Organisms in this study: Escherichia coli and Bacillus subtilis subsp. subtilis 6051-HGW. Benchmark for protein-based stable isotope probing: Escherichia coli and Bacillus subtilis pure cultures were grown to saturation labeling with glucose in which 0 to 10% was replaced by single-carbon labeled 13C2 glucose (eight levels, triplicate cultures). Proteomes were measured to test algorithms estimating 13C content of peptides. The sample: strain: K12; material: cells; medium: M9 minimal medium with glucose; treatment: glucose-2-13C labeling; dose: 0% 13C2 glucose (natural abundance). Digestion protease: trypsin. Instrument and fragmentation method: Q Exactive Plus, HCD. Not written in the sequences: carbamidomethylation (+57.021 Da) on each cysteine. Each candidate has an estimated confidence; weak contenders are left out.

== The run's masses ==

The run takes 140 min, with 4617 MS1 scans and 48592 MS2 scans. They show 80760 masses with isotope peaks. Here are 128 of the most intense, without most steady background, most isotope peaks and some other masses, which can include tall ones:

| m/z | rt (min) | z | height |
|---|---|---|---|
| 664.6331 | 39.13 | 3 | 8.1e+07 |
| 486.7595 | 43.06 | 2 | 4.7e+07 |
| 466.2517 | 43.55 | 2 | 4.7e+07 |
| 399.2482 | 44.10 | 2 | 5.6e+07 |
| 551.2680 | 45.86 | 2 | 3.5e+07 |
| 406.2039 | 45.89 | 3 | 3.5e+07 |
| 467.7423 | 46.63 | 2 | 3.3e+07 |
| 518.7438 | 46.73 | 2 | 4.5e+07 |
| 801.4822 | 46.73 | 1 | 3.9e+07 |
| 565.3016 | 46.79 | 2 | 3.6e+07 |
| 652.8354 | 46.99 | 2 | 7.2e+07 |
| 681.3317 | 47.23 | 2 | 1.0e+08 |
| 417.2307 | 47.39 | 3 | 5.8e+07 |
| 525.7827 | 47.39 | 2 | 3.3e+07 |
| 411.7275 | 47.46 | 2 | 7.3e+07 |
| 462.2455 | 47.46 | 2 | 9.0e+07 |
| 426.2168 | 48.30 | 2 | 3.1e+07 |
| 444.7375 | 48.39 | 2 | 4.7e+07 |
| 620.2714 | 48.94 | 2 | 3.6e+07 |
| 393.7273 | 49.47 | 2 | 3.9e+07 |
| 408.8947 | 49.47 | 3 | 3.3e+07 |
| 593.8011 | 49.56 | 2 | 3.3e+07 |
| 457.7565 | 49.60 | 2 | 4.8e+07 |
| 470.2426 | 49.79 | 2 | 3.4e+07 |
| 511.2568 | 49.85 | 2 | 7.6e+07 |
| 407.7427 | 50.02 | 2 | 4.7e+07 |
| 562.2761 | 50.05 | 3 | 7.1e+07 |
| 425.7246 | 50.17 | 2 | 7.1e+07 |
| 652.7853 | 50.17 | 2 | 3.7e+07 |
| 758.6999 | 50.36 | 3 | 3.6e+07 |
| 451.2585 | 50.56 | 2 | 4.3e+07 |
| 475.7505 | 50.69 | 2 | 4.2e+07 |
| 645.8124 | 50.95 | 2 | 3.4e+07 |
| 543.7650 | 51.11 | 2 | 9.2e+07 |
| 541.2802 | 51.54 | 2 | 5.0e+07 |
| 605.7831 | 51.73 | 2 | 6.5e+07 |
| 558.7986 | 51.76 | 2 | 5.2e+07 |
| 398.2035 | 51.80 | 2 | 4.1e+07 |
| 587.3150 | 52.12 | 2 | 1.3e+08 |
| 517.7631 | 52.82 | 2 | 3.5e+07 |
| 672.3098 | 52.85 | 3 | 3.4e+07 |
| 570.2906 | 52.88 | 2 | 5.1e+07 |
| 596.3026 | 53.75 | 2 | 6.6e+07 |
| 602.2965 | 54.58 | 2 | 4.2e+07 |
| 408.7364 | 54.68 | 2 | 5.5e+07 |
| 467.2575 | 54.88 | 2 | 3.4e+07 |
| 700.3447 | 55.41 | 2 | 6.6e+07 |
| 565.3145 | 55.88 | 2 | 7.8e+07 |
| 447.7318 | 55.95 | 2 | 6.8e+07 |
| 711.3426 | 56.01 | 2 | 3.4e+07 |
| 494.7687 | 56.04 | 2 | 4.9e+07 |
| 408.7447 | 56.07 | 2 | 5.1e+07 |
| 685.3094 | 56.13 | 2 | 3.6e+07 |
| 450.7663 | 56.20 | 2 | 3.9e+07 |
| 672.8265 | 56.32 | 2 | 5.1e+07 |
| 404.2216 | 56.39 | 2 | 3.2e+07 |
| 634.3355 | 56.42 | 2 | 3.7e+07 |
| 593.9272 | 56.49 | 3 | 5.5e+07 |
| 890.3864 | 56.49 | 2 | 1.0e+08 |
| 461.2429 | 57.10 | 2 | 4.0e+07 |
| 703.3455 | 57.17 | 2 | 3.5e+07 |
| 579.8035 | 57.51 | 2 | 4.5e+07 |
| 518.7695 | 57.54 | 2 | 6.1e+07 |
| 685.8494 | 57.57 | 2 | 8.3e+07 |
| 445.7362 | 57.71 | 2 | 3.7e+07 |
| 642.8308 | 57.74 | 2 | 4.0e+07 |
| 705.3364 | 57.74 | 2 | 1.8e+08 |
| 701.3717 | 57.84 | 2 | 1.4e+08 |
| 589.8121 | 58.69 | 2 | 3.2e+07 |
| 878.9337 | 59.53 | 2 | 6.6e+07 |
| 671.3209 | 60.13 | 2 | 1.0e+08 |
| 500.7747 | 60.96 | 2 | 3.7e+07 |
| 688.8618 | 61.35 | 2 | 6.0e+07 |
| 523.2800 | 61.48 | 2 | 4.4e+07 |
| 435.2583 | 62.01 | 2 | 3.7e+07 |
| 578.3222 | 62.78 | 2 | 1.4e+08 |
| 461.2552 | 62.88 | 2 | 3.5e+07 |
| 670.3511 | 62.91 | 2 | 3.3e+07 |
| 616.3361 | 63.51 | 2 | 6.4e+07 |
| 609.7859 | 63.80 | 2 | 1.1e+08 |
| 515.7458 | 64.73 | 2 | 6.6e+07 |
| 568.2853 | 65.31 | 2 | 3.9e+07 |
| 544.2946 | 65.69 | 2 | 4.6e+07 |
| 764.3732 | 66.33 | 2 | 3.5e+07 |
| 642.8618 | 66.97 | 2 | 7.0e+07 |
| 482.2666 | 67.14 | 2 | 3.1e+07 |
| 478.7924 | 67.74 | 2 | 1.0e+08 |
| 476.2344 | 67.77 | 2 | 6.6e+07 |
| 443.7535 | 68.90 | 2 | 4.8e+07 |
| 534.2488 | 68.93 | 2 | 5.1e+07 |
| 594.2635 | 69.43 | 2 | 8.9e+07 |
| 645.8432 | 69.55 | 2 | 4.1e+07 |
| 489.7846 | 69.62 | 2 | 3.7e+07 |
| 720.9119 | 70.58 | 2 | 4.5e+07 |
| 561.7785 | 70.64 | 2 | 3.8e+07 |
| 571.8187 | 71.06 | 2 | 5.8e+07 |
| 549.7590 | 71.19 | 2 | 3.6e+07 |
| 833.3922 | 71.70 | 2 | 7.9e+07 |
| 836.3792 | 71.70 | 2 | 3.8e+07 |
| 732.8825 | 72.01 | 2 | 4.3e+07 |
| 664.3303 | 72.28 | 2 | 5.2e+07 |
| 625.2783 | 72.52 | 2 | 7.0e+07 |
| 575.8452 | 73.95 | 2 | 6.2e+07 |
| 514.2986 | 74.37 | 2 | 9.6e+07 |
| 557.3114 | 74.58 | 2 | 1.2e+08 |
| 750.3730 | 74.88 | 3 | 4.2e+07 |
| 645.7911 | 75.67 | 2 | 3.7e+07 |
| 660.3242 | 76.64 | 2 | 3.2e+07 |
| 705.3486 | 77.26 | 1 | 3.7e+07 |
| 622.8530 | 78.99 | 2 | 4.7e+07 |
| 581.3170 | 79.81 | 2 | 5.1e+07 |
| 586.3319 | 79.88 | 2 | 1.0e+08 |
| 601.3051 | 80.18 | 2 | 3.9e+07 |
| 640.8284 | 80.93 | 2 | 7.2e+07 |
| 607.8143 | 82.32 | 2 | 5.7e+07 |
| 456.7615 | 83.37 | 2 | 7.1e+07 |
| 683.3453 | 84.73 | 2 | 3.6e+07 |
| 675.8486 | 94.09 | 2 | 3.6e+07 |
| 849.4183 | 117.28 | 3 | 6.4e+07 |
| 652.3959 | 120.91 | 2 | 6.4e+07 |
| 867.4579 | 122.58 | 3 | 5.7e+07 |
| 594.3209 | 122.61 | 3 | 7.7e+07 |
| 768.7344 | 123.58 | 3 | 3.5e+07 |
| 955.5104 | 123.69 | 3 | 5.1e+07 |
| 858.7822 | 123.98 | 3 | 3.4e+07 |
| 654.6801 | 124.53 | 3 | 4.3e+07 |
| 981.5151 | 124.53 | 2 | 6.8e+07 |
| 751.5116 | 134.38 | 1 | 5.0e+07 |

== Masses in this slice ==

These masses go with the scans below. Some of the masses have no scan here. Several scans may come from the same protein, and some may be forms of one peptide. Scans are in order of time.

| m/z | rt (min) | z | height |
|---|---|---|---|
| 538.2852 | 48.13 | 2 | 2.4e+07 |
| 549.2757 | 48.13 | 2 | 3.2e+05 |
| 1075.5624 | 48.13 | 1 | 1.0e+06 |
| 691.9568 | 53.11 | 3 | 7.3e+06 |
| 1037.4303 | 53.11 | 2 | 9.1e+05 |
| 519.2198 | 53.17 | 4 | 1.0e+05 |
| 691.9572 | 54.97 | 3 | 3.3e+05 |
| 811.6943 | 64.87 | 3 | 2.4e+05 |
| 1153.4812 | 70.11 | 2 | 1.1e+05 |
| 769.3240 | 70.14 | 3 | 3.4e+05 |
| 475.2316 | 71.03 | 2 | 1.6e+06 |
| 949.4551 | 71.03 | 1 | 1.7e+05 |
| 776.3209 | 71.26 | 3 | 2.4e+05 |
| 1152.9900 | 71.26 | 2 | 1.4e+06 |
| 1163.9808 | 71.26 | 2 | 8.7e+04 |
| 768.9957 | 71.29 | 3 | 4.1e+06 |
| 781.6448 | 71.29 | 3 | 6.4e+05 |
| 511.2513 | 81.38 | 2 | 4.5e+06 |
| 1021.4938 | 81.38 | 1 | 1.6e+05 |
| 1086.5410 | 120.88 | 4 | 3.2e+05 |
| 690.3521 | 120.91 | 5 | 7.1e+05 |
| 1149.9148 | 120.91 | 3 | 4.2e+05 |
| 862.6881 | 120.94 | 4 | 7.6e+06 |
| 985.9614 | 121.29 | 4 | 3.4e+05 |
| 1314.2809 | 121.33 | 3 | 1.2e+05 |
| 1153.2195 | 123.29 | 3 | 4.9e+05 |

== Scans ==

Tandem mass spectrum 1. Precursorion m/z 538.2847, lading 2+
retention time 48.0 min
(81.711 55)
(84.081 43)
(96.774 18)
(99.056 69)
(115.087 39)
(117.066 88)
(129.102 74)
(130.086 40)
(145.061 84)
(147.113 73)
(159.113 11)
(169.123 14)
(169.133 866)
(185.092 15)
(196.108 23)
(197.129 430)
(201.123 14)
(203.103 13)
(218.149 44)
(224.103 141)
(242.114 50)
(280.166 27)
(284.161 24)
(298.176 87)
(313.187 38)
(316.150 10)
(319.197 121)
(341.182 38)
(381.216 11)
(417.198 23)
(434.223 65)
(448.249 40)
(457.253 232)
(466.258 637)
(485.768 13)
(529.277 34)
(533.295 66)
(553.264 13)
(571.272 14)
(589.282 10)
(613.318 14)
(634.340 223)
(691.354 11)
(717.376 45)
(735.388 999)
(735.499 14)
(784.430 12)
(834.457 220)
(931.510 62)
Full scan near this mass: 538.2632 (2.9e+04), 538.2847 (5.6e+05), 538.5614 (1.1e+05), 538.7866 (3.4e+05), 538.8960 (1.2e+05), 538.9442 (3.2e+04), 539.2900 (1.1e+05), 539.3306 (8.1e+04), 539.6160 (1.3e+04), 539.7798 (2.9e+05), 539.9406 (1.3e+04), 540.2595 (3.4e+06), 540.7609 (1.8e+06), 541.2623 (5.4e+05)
Plausible peptides:
- GSPVTTVDTAK, secure, 99%
Fragment assignments:
* 84.081 = imm K-NH3
* 117.066 = a2
* 129.102 = y1-H2O
* 130.086 = y1-NH3
* 145.061 = b2
* 147.113 = y1
* 169.133 = int PV-CO
* 185.092 = int SP
* 197.129 = int PV
* 201.123 = y2-NH3
* 203.103 = int TT
* 218.149 = y2
* 224.103 = b3-H2O
* 242.114 = b3
* 280.166 = int PVT-H2O
* 284.161 = int SPV
* 298.176 = int PVT
* 313.187 = a4
* 316.150 = int TVD
* 319.197 = y3
* 341.182 = b4
* 417.198 = y4-NH3
* 434.223 = y4
* 457.253 = y9-H2O++
* 466.258 = y9++
* 529.277 = precursor-H2O++
* 533.295 = y5
* 613.318 = int PVTTVD
* 634.340 = y6
* 717.376 = y7-H2O
* 735.388 = y7
* 834.457 = y8
* 931.510 = y9

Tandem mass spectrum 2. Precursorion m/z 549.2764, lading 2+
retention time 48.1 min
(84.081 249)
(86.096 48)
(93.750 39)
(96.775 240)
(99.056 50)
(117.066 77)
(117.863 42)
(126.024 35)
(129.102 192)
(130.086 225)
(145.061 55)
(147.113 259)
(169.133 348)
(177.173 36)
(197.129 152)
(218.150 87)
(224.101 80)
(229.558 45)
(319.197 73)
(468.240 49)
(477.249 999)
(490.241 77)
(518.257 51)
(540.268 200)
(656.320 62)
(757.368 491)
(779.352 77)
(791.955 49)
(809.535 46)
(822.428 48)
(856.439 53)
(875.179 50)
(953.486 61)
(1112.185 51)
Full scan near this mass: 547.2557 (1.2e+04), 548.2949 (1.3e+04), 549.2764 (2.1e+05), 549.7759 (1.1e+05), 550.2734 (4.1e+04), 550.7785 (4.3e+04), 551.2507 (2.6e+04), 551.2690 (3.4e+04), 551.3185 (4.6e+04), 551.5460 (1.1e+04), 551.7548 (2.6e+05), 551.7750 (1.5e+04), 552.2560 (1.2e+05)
Against scan 1, this peptide measures about 21.98 Da heavier. The peaks in common include that scan's b2, y1, y2 and y3. Moved by the same mass, divided by the ion's charge: that scan's y6 to 656.320, y7 to 757.368, y8 to 856.439, y9 to 953.486, y9++ to 477.249.
Plausible peptides:
- GSPVTTVDTAK and a sodium ion in place of a proton (+21.982 Da), position not fixed by the fragments, probable, 90%
Fragment assignments:
* 84.081 = imm K-NH3
* 117.066 = a2
* 129.102 = y1-H2O
* 130.086 = y1-NH3
* 145.061 = b2
* 147.113 = y1
* 169.133 = int PV-CO
* 197.129 = int PV
* 218.150 = y2
* 224.101 = b3-H2O
* 319.197 = y3
* 468.240 = y9-H2O++
* 477.249 = y9++
* 540.268 = precursor-H2O++
* 656.320 = y6
* 757.368 = y7
* 779.352 = b8
* 856.439 = y8
* 953.486 = y9

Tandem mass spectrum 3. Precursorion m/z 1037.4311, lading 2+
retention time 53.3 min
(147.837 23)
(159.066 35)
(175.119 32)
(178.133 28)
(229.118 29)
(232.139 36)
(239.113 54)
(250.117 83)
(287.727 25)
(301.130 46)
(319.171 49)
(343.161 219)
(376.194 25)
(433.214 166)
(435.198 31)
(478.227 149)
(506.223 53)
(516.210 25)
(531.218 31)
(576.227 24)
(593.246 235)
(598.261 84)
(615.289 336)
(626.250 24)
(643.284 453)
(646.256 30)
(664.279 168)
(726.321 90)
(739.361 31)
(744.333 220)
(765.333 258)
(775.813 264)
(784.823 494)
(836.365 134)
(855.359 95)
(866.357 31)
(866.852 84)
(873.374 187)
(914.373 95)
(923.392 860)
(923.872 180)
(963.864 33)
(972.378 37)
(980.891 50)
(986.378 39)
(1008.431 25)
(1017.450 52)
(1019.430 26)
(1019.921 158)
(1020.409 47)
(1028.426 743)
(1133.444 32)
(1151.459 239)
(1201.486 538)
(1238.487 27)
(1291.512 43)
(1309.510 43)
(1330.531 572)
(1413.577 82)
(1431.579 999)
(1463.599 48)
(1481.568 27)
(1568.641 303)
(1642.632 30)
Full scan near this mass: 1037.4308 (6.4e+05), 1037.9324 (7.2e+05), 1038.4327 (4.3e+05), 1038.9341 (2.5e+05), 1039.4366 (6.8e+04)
Plausible peptides:
- LDNYHTEYDSATACGGSGR, secure, 99%
Fragment assignments:
* 175.119 = y1
* 229.118 = b2
* 232.139 = y2
* 239.113 = int HT
* 301.130 = int YH
* 319.171 = y3
* 343.161 = b3
* 376.194 = y4
* 433.214 = y5
* 478.227 = a4
* 506.223 = b4
* 531.218 = int YHTE
* 576.227 = b9++
* 593.246 = y6
* 615.289 = a5
* 626.250 = b5-NH3
* 643.284 = b5
* 646.256 = b11-H2O++
* 664.279 = y7
* 726.321 = b6-H2O
* 744.333 = b6
* 765.333 = y8
* 775.813 = y15-H2O++
* 784.823 = y15++
* 836.365 = y9
* 855.359 = b7-H2O
* 866.357 = y16++
* 873.374 = b7
* 914.373 = y17-H2O++
* 923.392 = y10
* 972.378 = y18-NH3++
* 980.891 = y18++
* 1020.409 = y11-H2O
* 1028.426 = precursor-H2O++
* 1133.444 = b9-H2O
* 1151.459 = b9
* 1201.486 = y12
* 1238.487 = b10
* 1291.512 = b11-H2O
* 1309.510 = b11
* 1330.531 = y13
* 1413.577 = y14-H2O
* 1431.579 = y14
* 1463.599 = b13-H2O
* 1568.641 = y15

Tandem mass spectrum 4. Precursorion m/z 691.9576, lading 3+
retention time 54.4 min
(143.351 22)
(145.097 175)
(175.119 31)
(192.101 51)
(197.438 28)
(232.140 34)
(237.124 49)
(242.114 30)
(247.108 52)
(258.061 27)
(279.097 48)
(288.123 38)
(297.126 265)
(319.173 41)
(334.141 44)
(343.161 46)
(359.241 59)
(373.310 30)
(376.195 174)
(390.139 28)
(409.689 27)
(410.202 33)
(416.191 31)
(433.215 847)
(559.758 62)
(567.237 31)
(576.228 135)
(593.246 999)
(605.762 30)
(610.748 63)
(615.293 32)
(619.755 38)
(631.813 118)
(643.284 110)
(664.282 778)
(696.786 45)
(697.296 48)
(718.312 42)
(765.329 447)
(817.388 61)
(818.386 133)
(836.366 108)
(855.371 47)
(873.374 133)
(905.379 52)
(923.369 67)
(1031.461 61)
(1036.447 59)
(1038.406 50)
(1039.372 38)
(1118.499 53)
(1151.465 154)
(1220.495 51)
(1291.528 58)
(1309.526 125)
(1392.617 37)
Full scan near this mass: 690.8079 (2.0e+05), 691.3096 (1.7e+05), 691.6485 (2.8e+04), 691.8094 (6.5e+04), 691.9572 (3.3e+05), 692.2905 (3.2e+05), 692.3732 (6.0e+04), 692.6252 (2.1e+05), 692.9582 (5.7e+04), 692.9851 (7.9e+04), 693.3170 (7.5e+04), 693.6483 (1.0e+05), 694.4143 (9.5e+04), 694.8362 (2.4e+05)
Same neutral mass as scan 3, in a different charge state. The peaks in common include that scan's y2, y3, y4, y5, y6, y7, y8 and y9.
Plausible peptides:
- LDNYHTEYDSATACGGSGR, secure, 99%
Fragment assignments:
* 175.119 = y1
* 232.140 = y2
* 279.097 = int YD
* 288.123 = y6-H2O++
* 297.126 = y6++
* 319.173 = y3
* 343.161 = b3
* 376.195 = y4
* 416.191 = y5-NH3
* 433.215 = y5
* 567.237 = b9-H2O++
* 576.228 = b9++
* 593.246 = y6
* 610.748 = b10-H2O++
* 615.293 = a5
* 619.755 = b10++
* 643.284 = b5
* 664.282 = y7
* 696.786 = b12-H2O++
* 765.329 = y8
* 836.366 = y9
* 855.371 = b7-H2O
* 873.374 = b7
* 905.379 = y10-H2O
* 923.369 = y17++
* 1036.447 = b8
* 1151.465 = b9
* 1220.495 = b10-H2O
* 1291.528 = b11-H2O
* 1309.526 = b11

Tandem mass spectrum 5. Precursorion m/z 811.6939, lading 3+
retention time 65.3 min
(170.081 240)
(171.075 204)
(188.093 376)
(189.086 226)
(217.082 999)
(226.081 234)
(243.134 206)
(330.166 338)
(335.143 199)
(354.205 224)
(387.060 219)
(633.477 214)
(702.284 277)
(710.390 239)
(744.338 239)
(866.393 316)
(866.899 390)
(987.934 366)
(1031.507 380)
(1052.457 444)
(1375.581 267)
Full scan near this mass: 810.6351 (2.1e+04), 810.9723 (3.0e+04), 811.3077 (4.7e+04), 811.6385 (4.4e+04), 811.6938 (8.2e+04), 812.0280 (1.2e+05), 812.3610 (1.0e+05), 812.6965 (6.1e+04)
Plausible peptides:
- TDIENEVEQNDDGTYSQYGKK, probable, 90%
Fragment assignments:
* 189.086 = a2
* 217.082 = b2
* 243.134 = int IE
* 330.166 = b3
* 866.393 = y15++
* 866.899 = y15++ iso1
* 987.934 = y17++
* 1031.507 = y9
* 1052.457 = y18++

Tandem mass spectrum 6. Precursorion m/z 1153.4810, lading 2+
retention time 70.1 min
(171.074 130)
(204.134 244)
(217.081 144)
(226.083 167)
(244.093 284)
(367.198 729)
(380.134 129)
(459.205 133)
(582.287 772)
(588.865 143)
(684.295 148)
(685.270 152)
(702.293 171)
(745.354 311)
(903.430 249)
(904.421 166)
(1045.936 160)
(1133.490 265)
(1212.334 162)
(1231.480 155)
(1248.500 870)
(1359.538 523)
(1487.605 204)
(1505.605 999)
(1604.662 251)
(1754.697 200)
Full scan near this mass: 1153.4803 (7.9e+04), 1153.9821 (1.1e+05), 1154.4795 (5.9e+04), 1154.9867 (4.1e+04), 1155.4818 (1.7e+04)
Plausible peptides:
- TDIENEVEQN[+0.9840]DDGTYSQYGK, secure, 98%
Fragment assignments:
* 204.134 = y2
* 217.081 = b2
* 226.083 = int EN-H2O
* 244.093 = int EN
* 367.198 = y3
* 459.205 = b4
* 582.287 = y5
* 684.295 = b6-H2O
* 685.270 = b6-NH3
* 702.293 = b6
* 745.354 = y6
* 903.430 = y8
* 1133.490 = y10
* 1231.480 = y11-NH3
* 1248.500 = y11
* 1359.538 = y12-NH3
* 1487.605 = y13-H2O
* 1505.605 = y13
* 1604.662 = y14

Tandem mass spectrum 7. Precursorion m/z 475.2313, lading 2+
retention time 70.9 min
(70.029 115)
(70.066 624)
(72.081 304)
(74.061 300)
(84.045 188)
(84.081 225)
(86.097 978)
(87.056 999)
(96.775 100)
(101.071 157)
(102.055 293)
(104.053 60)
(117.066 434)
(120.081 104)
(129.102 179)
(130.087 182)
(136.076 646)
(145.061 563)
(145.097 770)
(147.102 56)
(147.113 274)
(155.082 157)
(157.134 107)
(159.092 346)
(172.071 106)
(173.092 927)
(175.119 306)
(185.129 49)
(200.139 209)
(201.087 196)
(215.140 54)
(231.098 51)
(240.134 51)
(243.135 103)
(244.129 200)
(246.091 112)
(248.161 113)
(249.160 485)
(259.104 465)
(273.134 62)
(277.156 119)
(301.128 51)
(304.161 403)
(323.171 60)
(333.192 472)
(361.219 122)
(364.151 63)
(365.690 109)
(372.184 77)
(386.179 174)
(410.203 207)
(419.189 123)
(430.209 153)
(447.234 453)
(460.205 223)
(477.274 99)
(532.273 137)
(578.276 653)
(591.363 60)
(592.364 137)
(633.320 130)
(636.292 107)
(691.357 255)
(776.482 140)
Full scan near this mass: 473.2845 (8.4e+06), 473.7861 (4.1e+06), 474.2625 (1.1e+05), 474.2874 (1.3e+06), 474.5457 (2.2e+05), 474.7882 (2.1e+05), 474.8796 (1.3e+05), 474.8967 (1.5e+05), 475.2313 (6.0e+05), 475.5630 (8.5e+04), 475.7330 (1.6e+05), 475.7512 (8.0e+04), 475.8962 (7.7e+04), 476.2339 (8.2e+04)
Plausible peptides:
- SGNLMNWK, secure, 99%
Fragment assignments:
* 84.081 = imm K-NH3
* 86.097 = imm L/I
* 87.056 = imm N
* 104.053 = imm M
* 117.066 = a2
* 129.102 = y1-H2O
* 130.087 = y1-NH3
* 145.061 = b2
* 147.113 = y1
* 159.092 = imm W
* 259.104 = b3
* 333.192 = y2
* 372.184 = b4
* 430.209 = y3-NH3
* 447.234 = y3
* 578.276 = y4
* 691.357 = y5

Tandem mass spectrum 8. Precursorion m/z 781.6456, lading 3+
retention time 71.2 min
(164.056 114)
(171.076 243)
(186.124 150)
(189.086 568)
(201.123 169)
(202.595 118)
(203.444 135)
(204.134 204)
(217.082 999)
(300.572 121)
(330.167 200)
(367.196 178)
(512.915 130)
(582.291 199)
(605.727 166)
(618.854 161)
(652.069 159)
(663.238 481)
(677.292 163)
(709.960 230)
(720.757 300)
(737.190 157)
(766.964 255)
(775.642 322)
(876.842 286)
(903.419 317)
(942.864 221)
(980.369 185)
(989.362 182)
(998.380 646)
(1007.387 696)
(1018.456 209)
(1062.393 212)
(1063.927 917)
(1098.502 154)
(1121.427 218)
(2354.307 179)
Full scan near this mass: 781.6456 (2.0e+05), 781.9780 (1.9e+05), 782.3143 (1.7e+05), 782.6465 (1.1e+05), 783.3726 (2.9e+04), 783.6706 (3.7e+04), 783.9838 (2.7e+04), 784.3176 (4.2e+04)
Plausible peptides:
- TDIENEVEQNDDGTYSQYGK with a calcium ion in place of two protons (+37.947 Da) (unlocalised), uncertain, 40%
Fragment assignments:
* 186.124 = y2-H2O
* 189.086 = a2
* 204.134 = y2
* 217.082 = b2
* 330.167 = b3
* 367.196 = y3
* 582.291 = y5
* 775.642 = precursor-H2O+++
* 876.842 = y15-H2O++
* 903.419 = y8
* 942.864 = y16++
* 998.380 = y17-H2O++
* 1007.387 = y17++
* 1018.456 = y9
* 1063.927 = y18++
* 1121.427 = y19++

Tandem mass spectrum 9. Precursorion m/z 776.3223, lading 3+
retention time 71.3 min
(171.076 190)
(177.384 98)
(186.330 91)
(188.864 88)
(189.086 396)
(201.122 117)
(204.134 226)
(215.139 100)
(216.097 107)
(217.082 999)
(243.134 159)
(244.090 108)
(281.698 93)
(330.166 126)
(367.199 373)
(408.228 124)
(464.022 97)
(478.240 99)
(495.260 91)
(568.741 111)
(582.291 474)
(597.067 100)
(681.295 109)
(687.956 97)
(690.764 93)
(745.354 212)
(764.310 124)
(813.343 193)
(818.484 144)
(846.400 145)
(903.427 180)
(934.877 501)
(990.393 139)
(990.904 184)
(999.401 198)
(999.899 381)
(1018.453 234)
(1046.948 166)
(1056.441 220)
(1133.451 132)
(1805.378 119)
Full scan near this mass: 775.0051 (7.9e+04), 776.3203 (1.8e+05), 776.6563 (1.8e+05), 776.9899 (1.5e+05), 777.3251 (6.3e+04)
Against scan 6, the neutral mass is about 21.00 Da heavier. Recurring here: scan 6's b2, y2, y3, y5, y6 and y8.
Plausible peptides:
- TDIENEVEQNDDGTYSQYGK with a sodium ion in place of a proton (+21.982 Da); the site is not settled, probable, 90%
Fragment assignments:
* 189.086 = a2
* 204.134 = y2
* 215.139 = int IE-CO
* 216.097 = int SQ
* 217.082 = b2
* 243.134 = int IE
* 330.166 = b3
* 367.199 = y3
* 495.260 = y4
* 582.291 = y5
* 745.354 = y6
* 813.343 = y14++
* 846.400 = y7
* 903.427 = y8
* 934.877 = y16++
* 990.393 = y17-H2O++
* 990.904 = y17-NH3++
* 999.401 = y17++
* 999.899 = y17++ iso1
* 1018.453 = y9
* 1046.948 = y18-H2O++

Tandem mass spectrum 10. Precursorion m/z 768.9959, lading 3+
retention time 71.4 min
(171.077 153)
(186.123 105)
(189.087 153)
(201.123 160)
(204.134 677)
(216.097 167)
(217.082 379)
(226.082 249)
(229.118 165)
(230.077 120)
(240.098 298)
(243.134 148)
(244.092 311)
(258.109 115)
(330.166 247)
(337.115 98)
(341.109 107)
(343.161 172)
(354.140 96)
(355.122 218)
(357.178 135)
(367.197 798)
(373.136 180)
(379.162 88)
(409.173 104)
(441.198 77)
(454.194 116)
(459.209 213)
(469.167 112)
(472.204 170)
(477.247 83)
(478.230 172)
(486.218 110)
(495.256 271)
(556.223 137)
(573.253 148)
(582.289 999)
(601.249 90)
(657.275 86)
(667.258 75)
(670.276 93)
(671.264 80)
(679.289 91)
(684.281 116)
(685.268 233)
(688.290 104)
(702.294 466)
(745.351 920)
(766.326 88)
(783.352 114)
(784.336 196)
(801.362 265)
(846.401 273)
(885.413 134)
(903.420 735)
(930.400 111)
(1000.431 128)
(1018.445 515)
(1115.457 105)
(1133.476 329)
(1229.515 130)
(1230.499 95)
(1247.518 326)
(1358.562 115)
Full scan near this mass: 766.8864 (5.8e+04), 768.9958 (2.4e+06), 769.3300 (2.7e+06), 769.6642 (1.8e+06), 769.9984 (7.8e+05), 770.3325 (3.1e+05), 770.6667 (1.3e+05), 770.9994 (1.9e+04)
Against scan 6, this peptide measures about 0.98 Da lighter. Shared peaks include that scan's b4, b6, y2, y3, y5, y6, y8 and y10. Moved by the same mass: scan 6's y11 to 1247.518.
Plausible peptides:
- TDIENEVEQNDDGTYSQYGK, secure, 99%
Fragment assignments:
* 186.123 = y2-H2O
* 189.087 = a2
* 201.123 = int DI-CO
* 204.134 = y2
* 216.097 = int SQ
* 217.082 = b2
* 226.082 = int EN-H2O
* 229.118 = int DI
* 230.077 = int ND
* 240.098 = int EQ-H2O
* 243.134 = int IE
* 244.092 = int EN
* 258.109 = int EQ
* 330.166 = b3
* 343.161 = int NEV
* 355.122 = int ENE-H2O
* 357.178 = int IEN
* 367.197 = y3
* 373.136 = int ENE
* 379.162 = int YSQ
* 409.173 = int GTYS
* 441.198 = b4-H2O
* 459.209 = b4
* 472.204 = int DIEN
* 477.247 = y4-H2O
* 478.230 = y4-NH3
* 486.218 = int IENE
* 495.256 = y4
* 556.223 = b5-NH3
* 573.253 = b5
* 582.289 = y5
* 679.289 = y12-H2O++
* 684.281 = b6-H2O
* 685.268 = b6-NH3
* 688.290 = y12++
* 702.294 = b6
* 745.351 = y6
* 783.352 = b7-H2O
* 784.336 = b7-NH3
* 801.362 = b7
* 846.401 = y7
* 885.413 = y8-H2O
* 903.420 = y8
* 930.400 = b8
* 1000.431 = y9-H2O
* 1018.445 = y9
* 1115.457 = y10-H2O
* 1133.476 = y10
* 1229.515 = y11-H2O
* 1230.499 = y11-NH3
* 1247.518 = y11

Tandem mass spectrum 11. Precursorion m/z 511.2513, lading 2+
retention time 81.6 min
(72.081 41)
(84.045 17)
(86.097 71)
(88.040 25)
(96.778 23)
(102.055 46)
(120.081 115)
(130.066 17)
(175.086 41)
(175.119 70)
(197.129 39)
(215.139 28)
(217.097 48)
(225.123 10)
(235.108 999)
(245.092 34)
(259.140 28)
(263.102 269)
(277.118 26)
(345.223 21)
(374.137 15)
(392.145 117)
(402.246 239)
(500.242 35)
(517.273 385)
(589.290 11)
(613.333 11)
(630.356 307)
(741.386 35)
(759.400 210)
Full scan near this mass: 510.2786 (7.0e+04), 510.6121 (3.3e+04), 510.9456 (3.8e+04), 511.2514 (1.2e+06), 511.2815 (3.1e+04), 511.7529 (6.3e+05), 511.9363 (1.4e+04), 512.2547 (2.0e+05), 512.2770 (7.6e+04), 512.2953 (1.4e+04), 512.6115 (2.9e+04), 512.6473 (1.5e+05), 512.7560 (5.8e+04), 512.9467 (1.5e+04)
Plausible peptides:
- DFELN[+0.9840]GGIR, secure, 99%
Fragment assignments:
* 84.045 = imm E-H2O
* 86.097 = imm L/I
* 88.040 = a1
* 102.055 = imm E
* 120.081 = imm F
* 175.119 = y1
* 235.108 = a2
* 245.092 = b2-H2O
* 259.140 = y5++
* 263.102 = b2
* 277.118 = int FE
* 345.223 = y3
* 374.137 = b3-H2O
* 392.145 = b3
* 402.246 = y4
* 500.242 = y5-NH3
* 517.273 = y5
* 613.333 = y6-NH3
* 630.356 = y6
* 741.386 = y7-H2O
* 759.400 = y7

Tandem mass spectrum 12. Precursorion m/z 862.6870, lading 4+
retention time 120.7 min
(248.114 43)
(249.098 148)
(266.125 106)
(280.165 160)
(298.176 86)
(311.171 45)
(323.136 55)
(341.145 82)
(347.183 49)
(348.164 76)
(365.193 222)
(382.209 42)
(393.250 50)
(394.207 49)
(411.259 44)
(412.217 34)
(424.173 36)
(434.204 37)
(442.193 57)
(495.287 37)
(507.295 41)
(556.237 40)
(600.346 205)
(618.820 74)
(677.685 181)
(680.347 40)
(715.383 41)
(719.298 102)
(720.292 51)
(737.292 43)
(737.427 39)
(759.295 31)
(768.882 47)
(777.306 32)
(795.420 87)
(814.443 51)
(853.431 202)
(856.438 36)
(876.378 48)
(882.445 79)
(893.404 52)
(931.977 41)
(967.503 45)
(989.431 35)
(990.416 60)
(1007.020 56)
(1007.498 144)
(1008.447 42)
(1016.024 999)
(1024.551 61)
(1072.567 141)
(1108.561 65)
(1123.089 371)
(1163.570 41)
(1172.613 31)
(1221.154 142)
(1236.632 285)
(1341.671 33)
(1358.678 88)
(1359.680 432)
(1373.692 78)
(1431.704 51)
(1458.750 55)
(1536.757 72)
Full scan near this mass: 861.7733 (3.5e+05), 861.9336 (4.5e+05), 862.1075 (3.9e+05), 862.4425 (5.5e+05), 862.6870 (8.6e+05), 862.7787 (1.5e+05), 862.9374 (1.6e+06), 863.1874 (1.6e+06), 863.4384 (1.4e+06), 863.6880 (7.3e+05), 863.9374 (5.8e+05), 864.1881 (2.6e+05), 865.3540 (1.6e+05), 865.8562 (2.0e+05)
Plausible peptides:
- ETQTNYGVNPVTLPAVNIYHPDSSIHPGGLTR, probable, 90%
Fragment assignments:
* 280.165 = int PVT-H2O
* 298.176 = int PVT
* 311.171 = int VNP
* 341.145 = b3-H2O
* 382.209 = int PAVN
* 411.259 = int PVTL
* 412.217 = int NPVT
* 434.204 = int NYGV
* 442.193 = b4-H2O
* 556.237 = b5-H2O
* 600.346 = y6
* 618.820 = y12++
* 677.685 = y19+++
* 715.383 = y20+++
* 719.298 = b6-H2O
* 768.882 = y14++
* 777.306 = b7-NH3
* 814.443 = y23+++
* 876.378 = b8-NH3
* 882.445 = y16++
* 893.404 = b8
* 931.977 = y17++
* 967.503 = y18++
* 989.431 = b9-H2O
* 990.416 = b9-NH3
* 1007.020 = y19-H2O++
* 1016.024 = y19++
* 1024.551 = y10
* 1072.567 = y20++
* 1123.089 = y21++
* 1221.154 = y23++
* 1236.632 = y12
* 1373.692 = y13
* 1536.757 = y14

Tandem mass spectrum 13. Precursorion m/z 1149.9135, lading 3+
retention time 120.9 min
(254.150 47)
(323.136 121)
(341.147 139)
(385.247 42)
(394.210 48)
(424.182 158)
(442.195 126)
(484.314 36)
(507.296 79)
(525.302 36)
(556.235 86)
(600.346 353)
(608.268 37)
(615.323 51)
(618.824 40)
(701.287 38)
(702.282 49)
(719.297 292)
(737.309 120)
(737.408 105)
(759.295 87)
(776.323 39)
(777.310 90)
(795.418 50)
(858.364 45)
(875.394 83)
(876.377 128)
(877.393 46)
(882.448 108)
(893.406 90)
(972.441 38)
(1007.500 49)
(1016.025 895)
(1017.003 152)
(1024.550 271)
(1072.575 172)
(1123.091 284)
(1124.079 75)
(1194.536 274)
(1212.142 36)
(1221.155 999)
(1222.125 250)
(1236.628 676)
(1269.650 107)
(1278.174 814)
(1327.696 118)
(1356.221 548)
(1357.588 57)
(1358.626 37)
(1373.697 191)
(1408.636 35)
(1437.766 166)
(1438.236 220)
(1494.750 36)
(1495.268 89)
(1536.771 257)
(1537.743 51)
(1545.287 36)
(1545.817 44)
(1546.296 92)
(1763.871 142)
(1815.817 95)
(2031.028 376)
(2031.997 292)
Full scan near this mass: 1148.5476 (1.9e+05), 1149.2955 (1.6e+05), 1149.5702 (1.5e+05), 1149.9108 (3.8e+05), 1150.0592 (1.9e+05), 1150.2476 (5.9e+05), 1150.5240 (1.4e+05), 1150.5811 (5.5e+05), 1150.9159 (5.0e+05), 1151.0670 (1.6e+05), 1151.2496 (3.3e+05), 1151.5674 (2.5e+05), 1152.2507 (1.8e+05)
The same neutral mass as scan 12, at another charge and at about the same time. Shared peaks include that scan's y12++, y13, y14, y16++, y19++, y20++, y21++ and y23++.
Plausible peptides:
- ETQTNYGVNPVTLPAVNIYHPDSSIHPGGLTR, secure, 99%
Fragment assignments:
* 341.147 = b3-H2O
* 442.195 = b4-H2O
* 556.235 = b5-H2O
* 600.346 = y6
* 618.824 = y12++
* 719.297 = b6-H2O
* 737.309 = b6
* 737.408 = y7
* 776.323 = b7-H2O
* 777.310 = b7-NH3
* 875.394 = b8-H2O
* 876.377 = b8-NH3
* 882.448 = y16++
* 893.406 = b8
* 1007.500 = y19-NH3++
* 1016.025 = y19++
* 1024.550 = y10
* 1072.575 = y20++
* 1123.091 = y21++
* 1212.142 = y23-H2O++
* 1221.155 = y23++
* 1236.628 = y12
* 1269.650 = y24-NH3++
* 1278.174 = y24++
* 1327.696 = y25++
* 1356.221 = y26++
* 1373.697 = y13
* 1437.766 = y27++
* 1494.750 = y28++
* 1536.771 = y14
* 1545.287 = y29++
* 1763.871 = y16
* 2031.028 = y19

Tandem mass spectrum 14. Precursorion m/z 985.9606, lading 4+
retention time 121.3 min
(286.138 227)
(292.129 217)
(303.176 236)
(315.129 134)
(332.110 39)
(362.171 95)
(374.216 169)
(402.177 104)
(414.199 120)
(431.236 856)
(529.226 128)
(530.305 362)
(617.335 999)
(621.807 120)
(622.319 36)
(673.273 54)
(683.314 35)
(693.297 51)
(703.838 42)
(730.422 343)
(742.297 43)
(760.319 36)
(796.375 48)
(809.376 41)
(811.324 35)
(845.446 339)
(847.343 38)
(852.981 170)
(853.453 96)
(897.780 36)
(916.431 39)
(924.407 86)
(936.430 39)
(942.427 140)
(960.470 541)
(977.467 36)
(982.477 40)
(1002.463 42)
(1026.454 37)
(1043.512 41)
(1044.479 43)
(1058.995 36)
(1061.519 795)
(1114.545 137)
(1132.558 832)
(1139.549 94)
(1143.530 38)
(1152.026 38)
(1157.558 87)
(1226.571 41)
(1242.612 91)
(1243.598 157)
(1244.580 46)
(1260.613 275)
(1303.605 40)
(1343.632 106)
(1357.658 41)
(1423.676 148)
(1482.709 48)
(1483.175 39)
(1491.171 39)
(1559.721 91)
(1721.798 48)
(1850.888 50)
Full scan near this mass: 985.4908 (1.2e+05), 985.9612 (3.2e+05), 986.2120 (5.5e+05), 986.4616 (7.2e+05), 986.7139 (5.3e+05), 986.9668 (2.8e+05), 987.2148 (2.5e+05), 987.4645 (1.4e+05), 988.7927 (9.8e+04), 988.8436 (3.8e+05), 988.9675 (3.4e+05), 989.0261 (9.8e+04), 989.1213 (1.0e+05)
Plausible peptides:
- DVAQDGSSSLPYTPEHAFTLWSQYQATDDISVGAGAR, secure, 99%
Fragment assignments:
* 286.138 = b3
* 292.129 = int QY
* 303.176 = y3
* 315.129 = int AQD
* 332.110 = int TDD
* 362.171 = int PYT
* 374.216 = y4
* 402.177 = int WSQ
* 414.199 = b4
* 431.236 = y5
* 529.226 = b5
* 530.305 = y6
* 617.335 = y7
* 621.807 = y13-H2O++
* 673.273 = b7
* 683.314 = int PEHAFT
* 703.838 = y14-NH3++
* 730.422 = y8
* 742.297 = b8-H2O
* 760.319 = b8
* 845.446 = y9
* 847.343 = b9
* 942.427 = b10-H2O
* 960.470 = y10
* 1002.463 = b19++
* 1043.512 = y11-H2O
* 1044.479 = y11-NH3
* 1058.995 = b20++
* 1061.519 = y11
* 1114.545 = y12-H2O
* 1132.558 = y12
* 1143.530 = b21-NH3++
* 1152.026 = b21++
* 1242.612 = y13-H2O
* 1243.598 = y13-NH3
* 1260.613 = y13
* 1423.676 = y14
* 1482.709 = y27-NH3++
* 1491.171 = b27++

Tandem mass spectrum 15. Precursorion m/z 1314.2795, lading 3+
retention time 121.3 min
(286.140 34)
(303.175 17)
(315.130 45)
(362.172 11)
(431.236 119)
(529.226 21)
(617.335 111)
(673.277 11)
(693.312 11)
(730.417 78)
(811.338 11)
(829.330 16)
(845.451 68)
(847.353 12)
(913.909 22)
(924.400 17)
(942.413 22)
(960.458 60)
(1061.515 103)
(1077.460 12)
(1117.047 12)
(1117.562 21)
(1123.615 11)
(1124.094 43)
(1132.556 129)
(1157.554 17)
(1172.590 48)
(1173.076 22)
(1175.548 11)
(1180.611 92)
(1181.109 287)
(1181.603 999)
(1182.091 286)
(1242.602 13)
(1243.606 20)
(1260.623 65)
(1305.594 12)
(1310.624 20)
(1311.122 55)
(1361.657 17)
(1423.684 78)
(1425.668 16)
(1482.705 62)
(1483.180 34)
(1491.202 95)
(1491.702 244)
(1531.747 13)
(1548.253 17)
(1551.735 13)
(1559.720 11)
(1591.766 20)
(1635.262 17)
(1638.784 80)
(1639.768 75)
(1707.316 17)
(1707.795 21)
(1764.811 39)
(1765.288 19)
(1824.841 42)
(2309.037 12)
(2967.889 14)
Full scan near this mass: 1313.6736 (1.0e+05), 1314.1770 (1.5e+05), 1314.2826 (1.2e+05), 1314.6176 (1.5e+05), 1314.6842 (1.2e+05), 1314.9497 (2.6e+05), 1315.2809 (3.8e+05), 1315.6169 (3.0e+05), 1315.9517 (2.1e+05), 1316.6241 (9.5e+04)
The same neutral mass as scan 14, at another charge and at about the same time. Recurring here: scan 14's y7, y8, y9, y10, y11, y12, y13 and y14.
Plausible peptides:
- DVAQDGSSSLPYTPEHAFTLWSQYQATDDISVGAGAR, secure, 99%
Fragment assignments:
* 286.140 = b3
* 303.175 = y3
* 315.130 = int AQD
* 362.172 = int PYT
* 431.236 = y5
* 529.226 = b5
* 617.335 = y7
* 673.277 = b7
* 730.417 = y8
* 829.330 = b9-H2O
* 845.451 = y9
* 847.353 = b9
* 942.413 = b10-H2O
* 960.458 = y10
* 1061.515 = y11
* 1132.556 = y12
* 1242.602 = y13-H2O
* 1243.606 = y13-NH3
* 1260.623 = y13
* 1310.624 = y24++
* 1311.122 = y24++ iso1
* 1423.684 = y14
* 1482.705 = y27-NH3++
* 1491.202 = b27++
* 1491.702 = b27++ iso1
* 1551.735 = y15
* 1638.784 = y16
* 1824.841 = y17

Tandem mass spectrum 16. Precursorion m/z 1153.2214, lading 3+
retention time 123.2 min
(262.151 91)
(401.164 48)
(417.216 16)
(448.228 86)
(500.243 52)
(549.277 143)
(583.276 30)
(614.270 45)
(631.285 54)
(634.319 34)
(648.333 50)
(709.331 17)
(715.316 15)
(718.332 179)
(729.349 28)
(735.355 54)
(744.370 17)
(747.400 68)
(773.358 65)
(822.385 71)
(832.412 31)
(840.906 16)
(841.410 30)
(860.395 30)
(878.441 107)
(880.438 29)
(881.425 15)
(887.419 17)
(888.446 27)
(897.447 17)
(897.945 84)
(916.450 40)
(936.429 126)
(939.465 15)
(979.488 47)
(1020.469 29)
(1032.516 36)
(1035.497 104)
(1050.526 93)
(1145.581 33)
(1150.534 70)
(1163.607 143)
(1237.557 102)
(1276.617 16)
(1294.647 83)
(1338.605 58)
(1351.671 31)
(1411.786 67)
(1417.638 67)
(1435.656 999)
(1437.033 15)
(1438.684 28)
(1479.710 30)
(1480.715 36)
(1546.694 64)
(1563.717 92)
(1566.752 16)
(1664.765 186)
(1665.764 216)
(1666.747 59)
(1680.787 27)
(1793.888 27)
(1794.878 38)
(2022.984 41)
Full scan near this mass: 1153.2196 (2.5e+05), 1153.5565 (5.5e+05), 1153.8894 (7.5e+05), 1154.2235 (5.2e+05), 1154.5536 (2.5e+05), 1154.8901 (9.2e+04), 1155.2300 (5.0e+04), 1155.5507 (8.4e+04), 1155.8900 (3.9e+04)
Plausible peptides:
- VKQDYLMTAIMGGASNITQPTSDVNSWTWSR, secure, 99%
Fragment assignments:
* 262.151 = y2
* 401.164 = int PTSD
* 417.216 = int LMTA
* 448.228 = y3
* 549.277 = y4
* 634.319 = b5
* 709.331 = y12-H2O++
* 718.332 = y12++
* 735.355 = y5
* 747.400 = b6
* 773.358 = y13-H2O++
* 822.385 = y6
* 840.906 = b16++
* 841.410 = b16++ iso1
* 878.441 = b7
* 888.446 = b17-H2O++
* 897.447 = b17++
* 936.429 = y7
* 939.465 = b18-NH3++
* 979.488 = b8
* 1032.516 = b9-H2O
* 1035.497 = y8
* 1050.526 = b9
* 1150.534 = y9
* 1163.607 = b10
* 1237.557 = y10
* 1294.647 = b11
* 1338.605 = y11
* 1351.671 = b12
* 1417.638 = y12-H2O
* 1435.656 = y12
* 1546.694 = y13-NH3
* 1563.717 = y13
* 1566.752 = b15
* 1664.765 = y14
* 1665.764 = y14 iso1
* 1680.787 = b16
* 1793.888 = b17
* 1794.878 = b17 iso1
* 2022.984 = b19

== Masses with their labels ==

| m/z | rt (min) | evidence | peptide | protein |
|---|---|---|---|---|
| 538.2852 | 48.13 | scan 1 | GSPVTTVDTAK | fiu |
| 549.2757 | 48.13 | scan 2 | GSPVTTVDTAK with a sodium ion in place of a proton (+21.982 Da) (unlocalised) | fiu |
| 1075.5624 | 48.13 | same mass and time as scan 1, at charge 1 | GSPVTTVDTAK | fiu |
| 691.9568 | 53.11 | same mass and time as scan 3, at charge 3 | LDNYHTEYDSATACGGSGR | fiu |
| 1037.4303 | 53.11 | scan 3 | LDNYHTEYDSATACGGSGR | fiu |
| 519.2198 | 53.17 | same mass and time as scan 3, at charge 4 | LDNYHTEYDSATACGGSGR | fiu |
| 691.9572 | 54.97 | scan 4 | LDNYHTEYDSATACGGSGR | fiu |
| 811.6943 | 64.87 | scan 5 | TDIENEVEQNDDGTYSQYGKK | fiu |
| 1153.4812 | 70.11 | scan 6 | TDIENEVEQN[+0.9840]DDGTYSQYGK | fiu |
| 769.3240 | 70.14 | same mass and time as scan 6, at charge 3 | TDIENEVEQN[+0.9840]DDGTYSQYGK | fiu |
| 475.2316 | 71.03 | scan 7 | SGNLMNWK | fiu |
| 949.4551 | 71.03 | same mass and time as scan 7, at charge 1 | SGNLMNWK | fiu |
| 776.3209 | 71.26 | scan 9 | TDIENEVEQNDDGTYSQYGK and a sodium ion in place of a proton (+21.982 Da), position not fixed by the fragments | fiu |
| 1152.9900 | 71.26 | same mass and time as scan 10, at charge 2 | TDIENEVEQNDDGTYSQYGK | fiu |
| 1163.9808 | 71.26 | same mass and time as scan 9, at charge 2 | TDIENEVEQNDDGTYSQYGK and a sodium ion in place of a proton (+21.982 Da), position not fixed by the fragments | fiu |
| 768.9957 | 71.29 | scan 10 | TDIENEVEQNDDGTYSQYGK | fiu |
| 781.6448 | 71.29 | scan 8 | TDIENEVEQNDDGTYSQYGK + a calcium ion in place of two protons (+37.947 Da) (site open) (only a guess) | fiu, if the peptide is right |
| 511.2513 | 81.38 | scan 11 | DFELN[+0.9840]GGIR | fiu |
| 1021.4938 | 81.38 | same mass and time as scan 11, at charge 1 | DFELN[+0.9840]GGIR | fiu |
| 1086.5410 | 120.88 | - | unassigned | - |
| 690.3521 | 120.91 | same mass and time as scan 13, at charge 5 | ETQTNYGVNPVTLPAVNIYHPDSSIHPGGLTR | fiu |
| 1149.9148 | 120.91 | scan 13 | ETQTNYGVNPVTLPAVNIYHPDSSIHPGGLTR | fiu |
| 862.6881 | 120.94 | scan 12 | ETQTNYGVNPVTLPAVNIYHPDSSIHPGGLTR | fiu |
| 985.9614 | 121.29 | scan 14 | DVAQDGSSSLPYTPEHAFTLWSQYQATDDISVGAGAR | fiu |
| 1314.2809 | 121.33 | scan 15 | DVAQDGSSSLPYTPEHAFTLWSQYQATDDISVGAGAR | fiu |
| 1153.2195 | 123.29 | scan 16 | VKQDYLMTAIMGGASNITQPTSDVNSWTWSR | fiu |

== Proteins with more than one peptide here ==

- Scans 1, 2, 3, 4, 5, 6, 7, 9, 10, 11, 12, 13, 14, 15 and 16: 9 peptides of Catecholate siderophore receptor Fiu (fiu, P75780). These scans cover residues 333-363, 403-434, 459-486, 498-516, 591-611 and 646-682 of its 760 residues. Scan 8 may belong here too.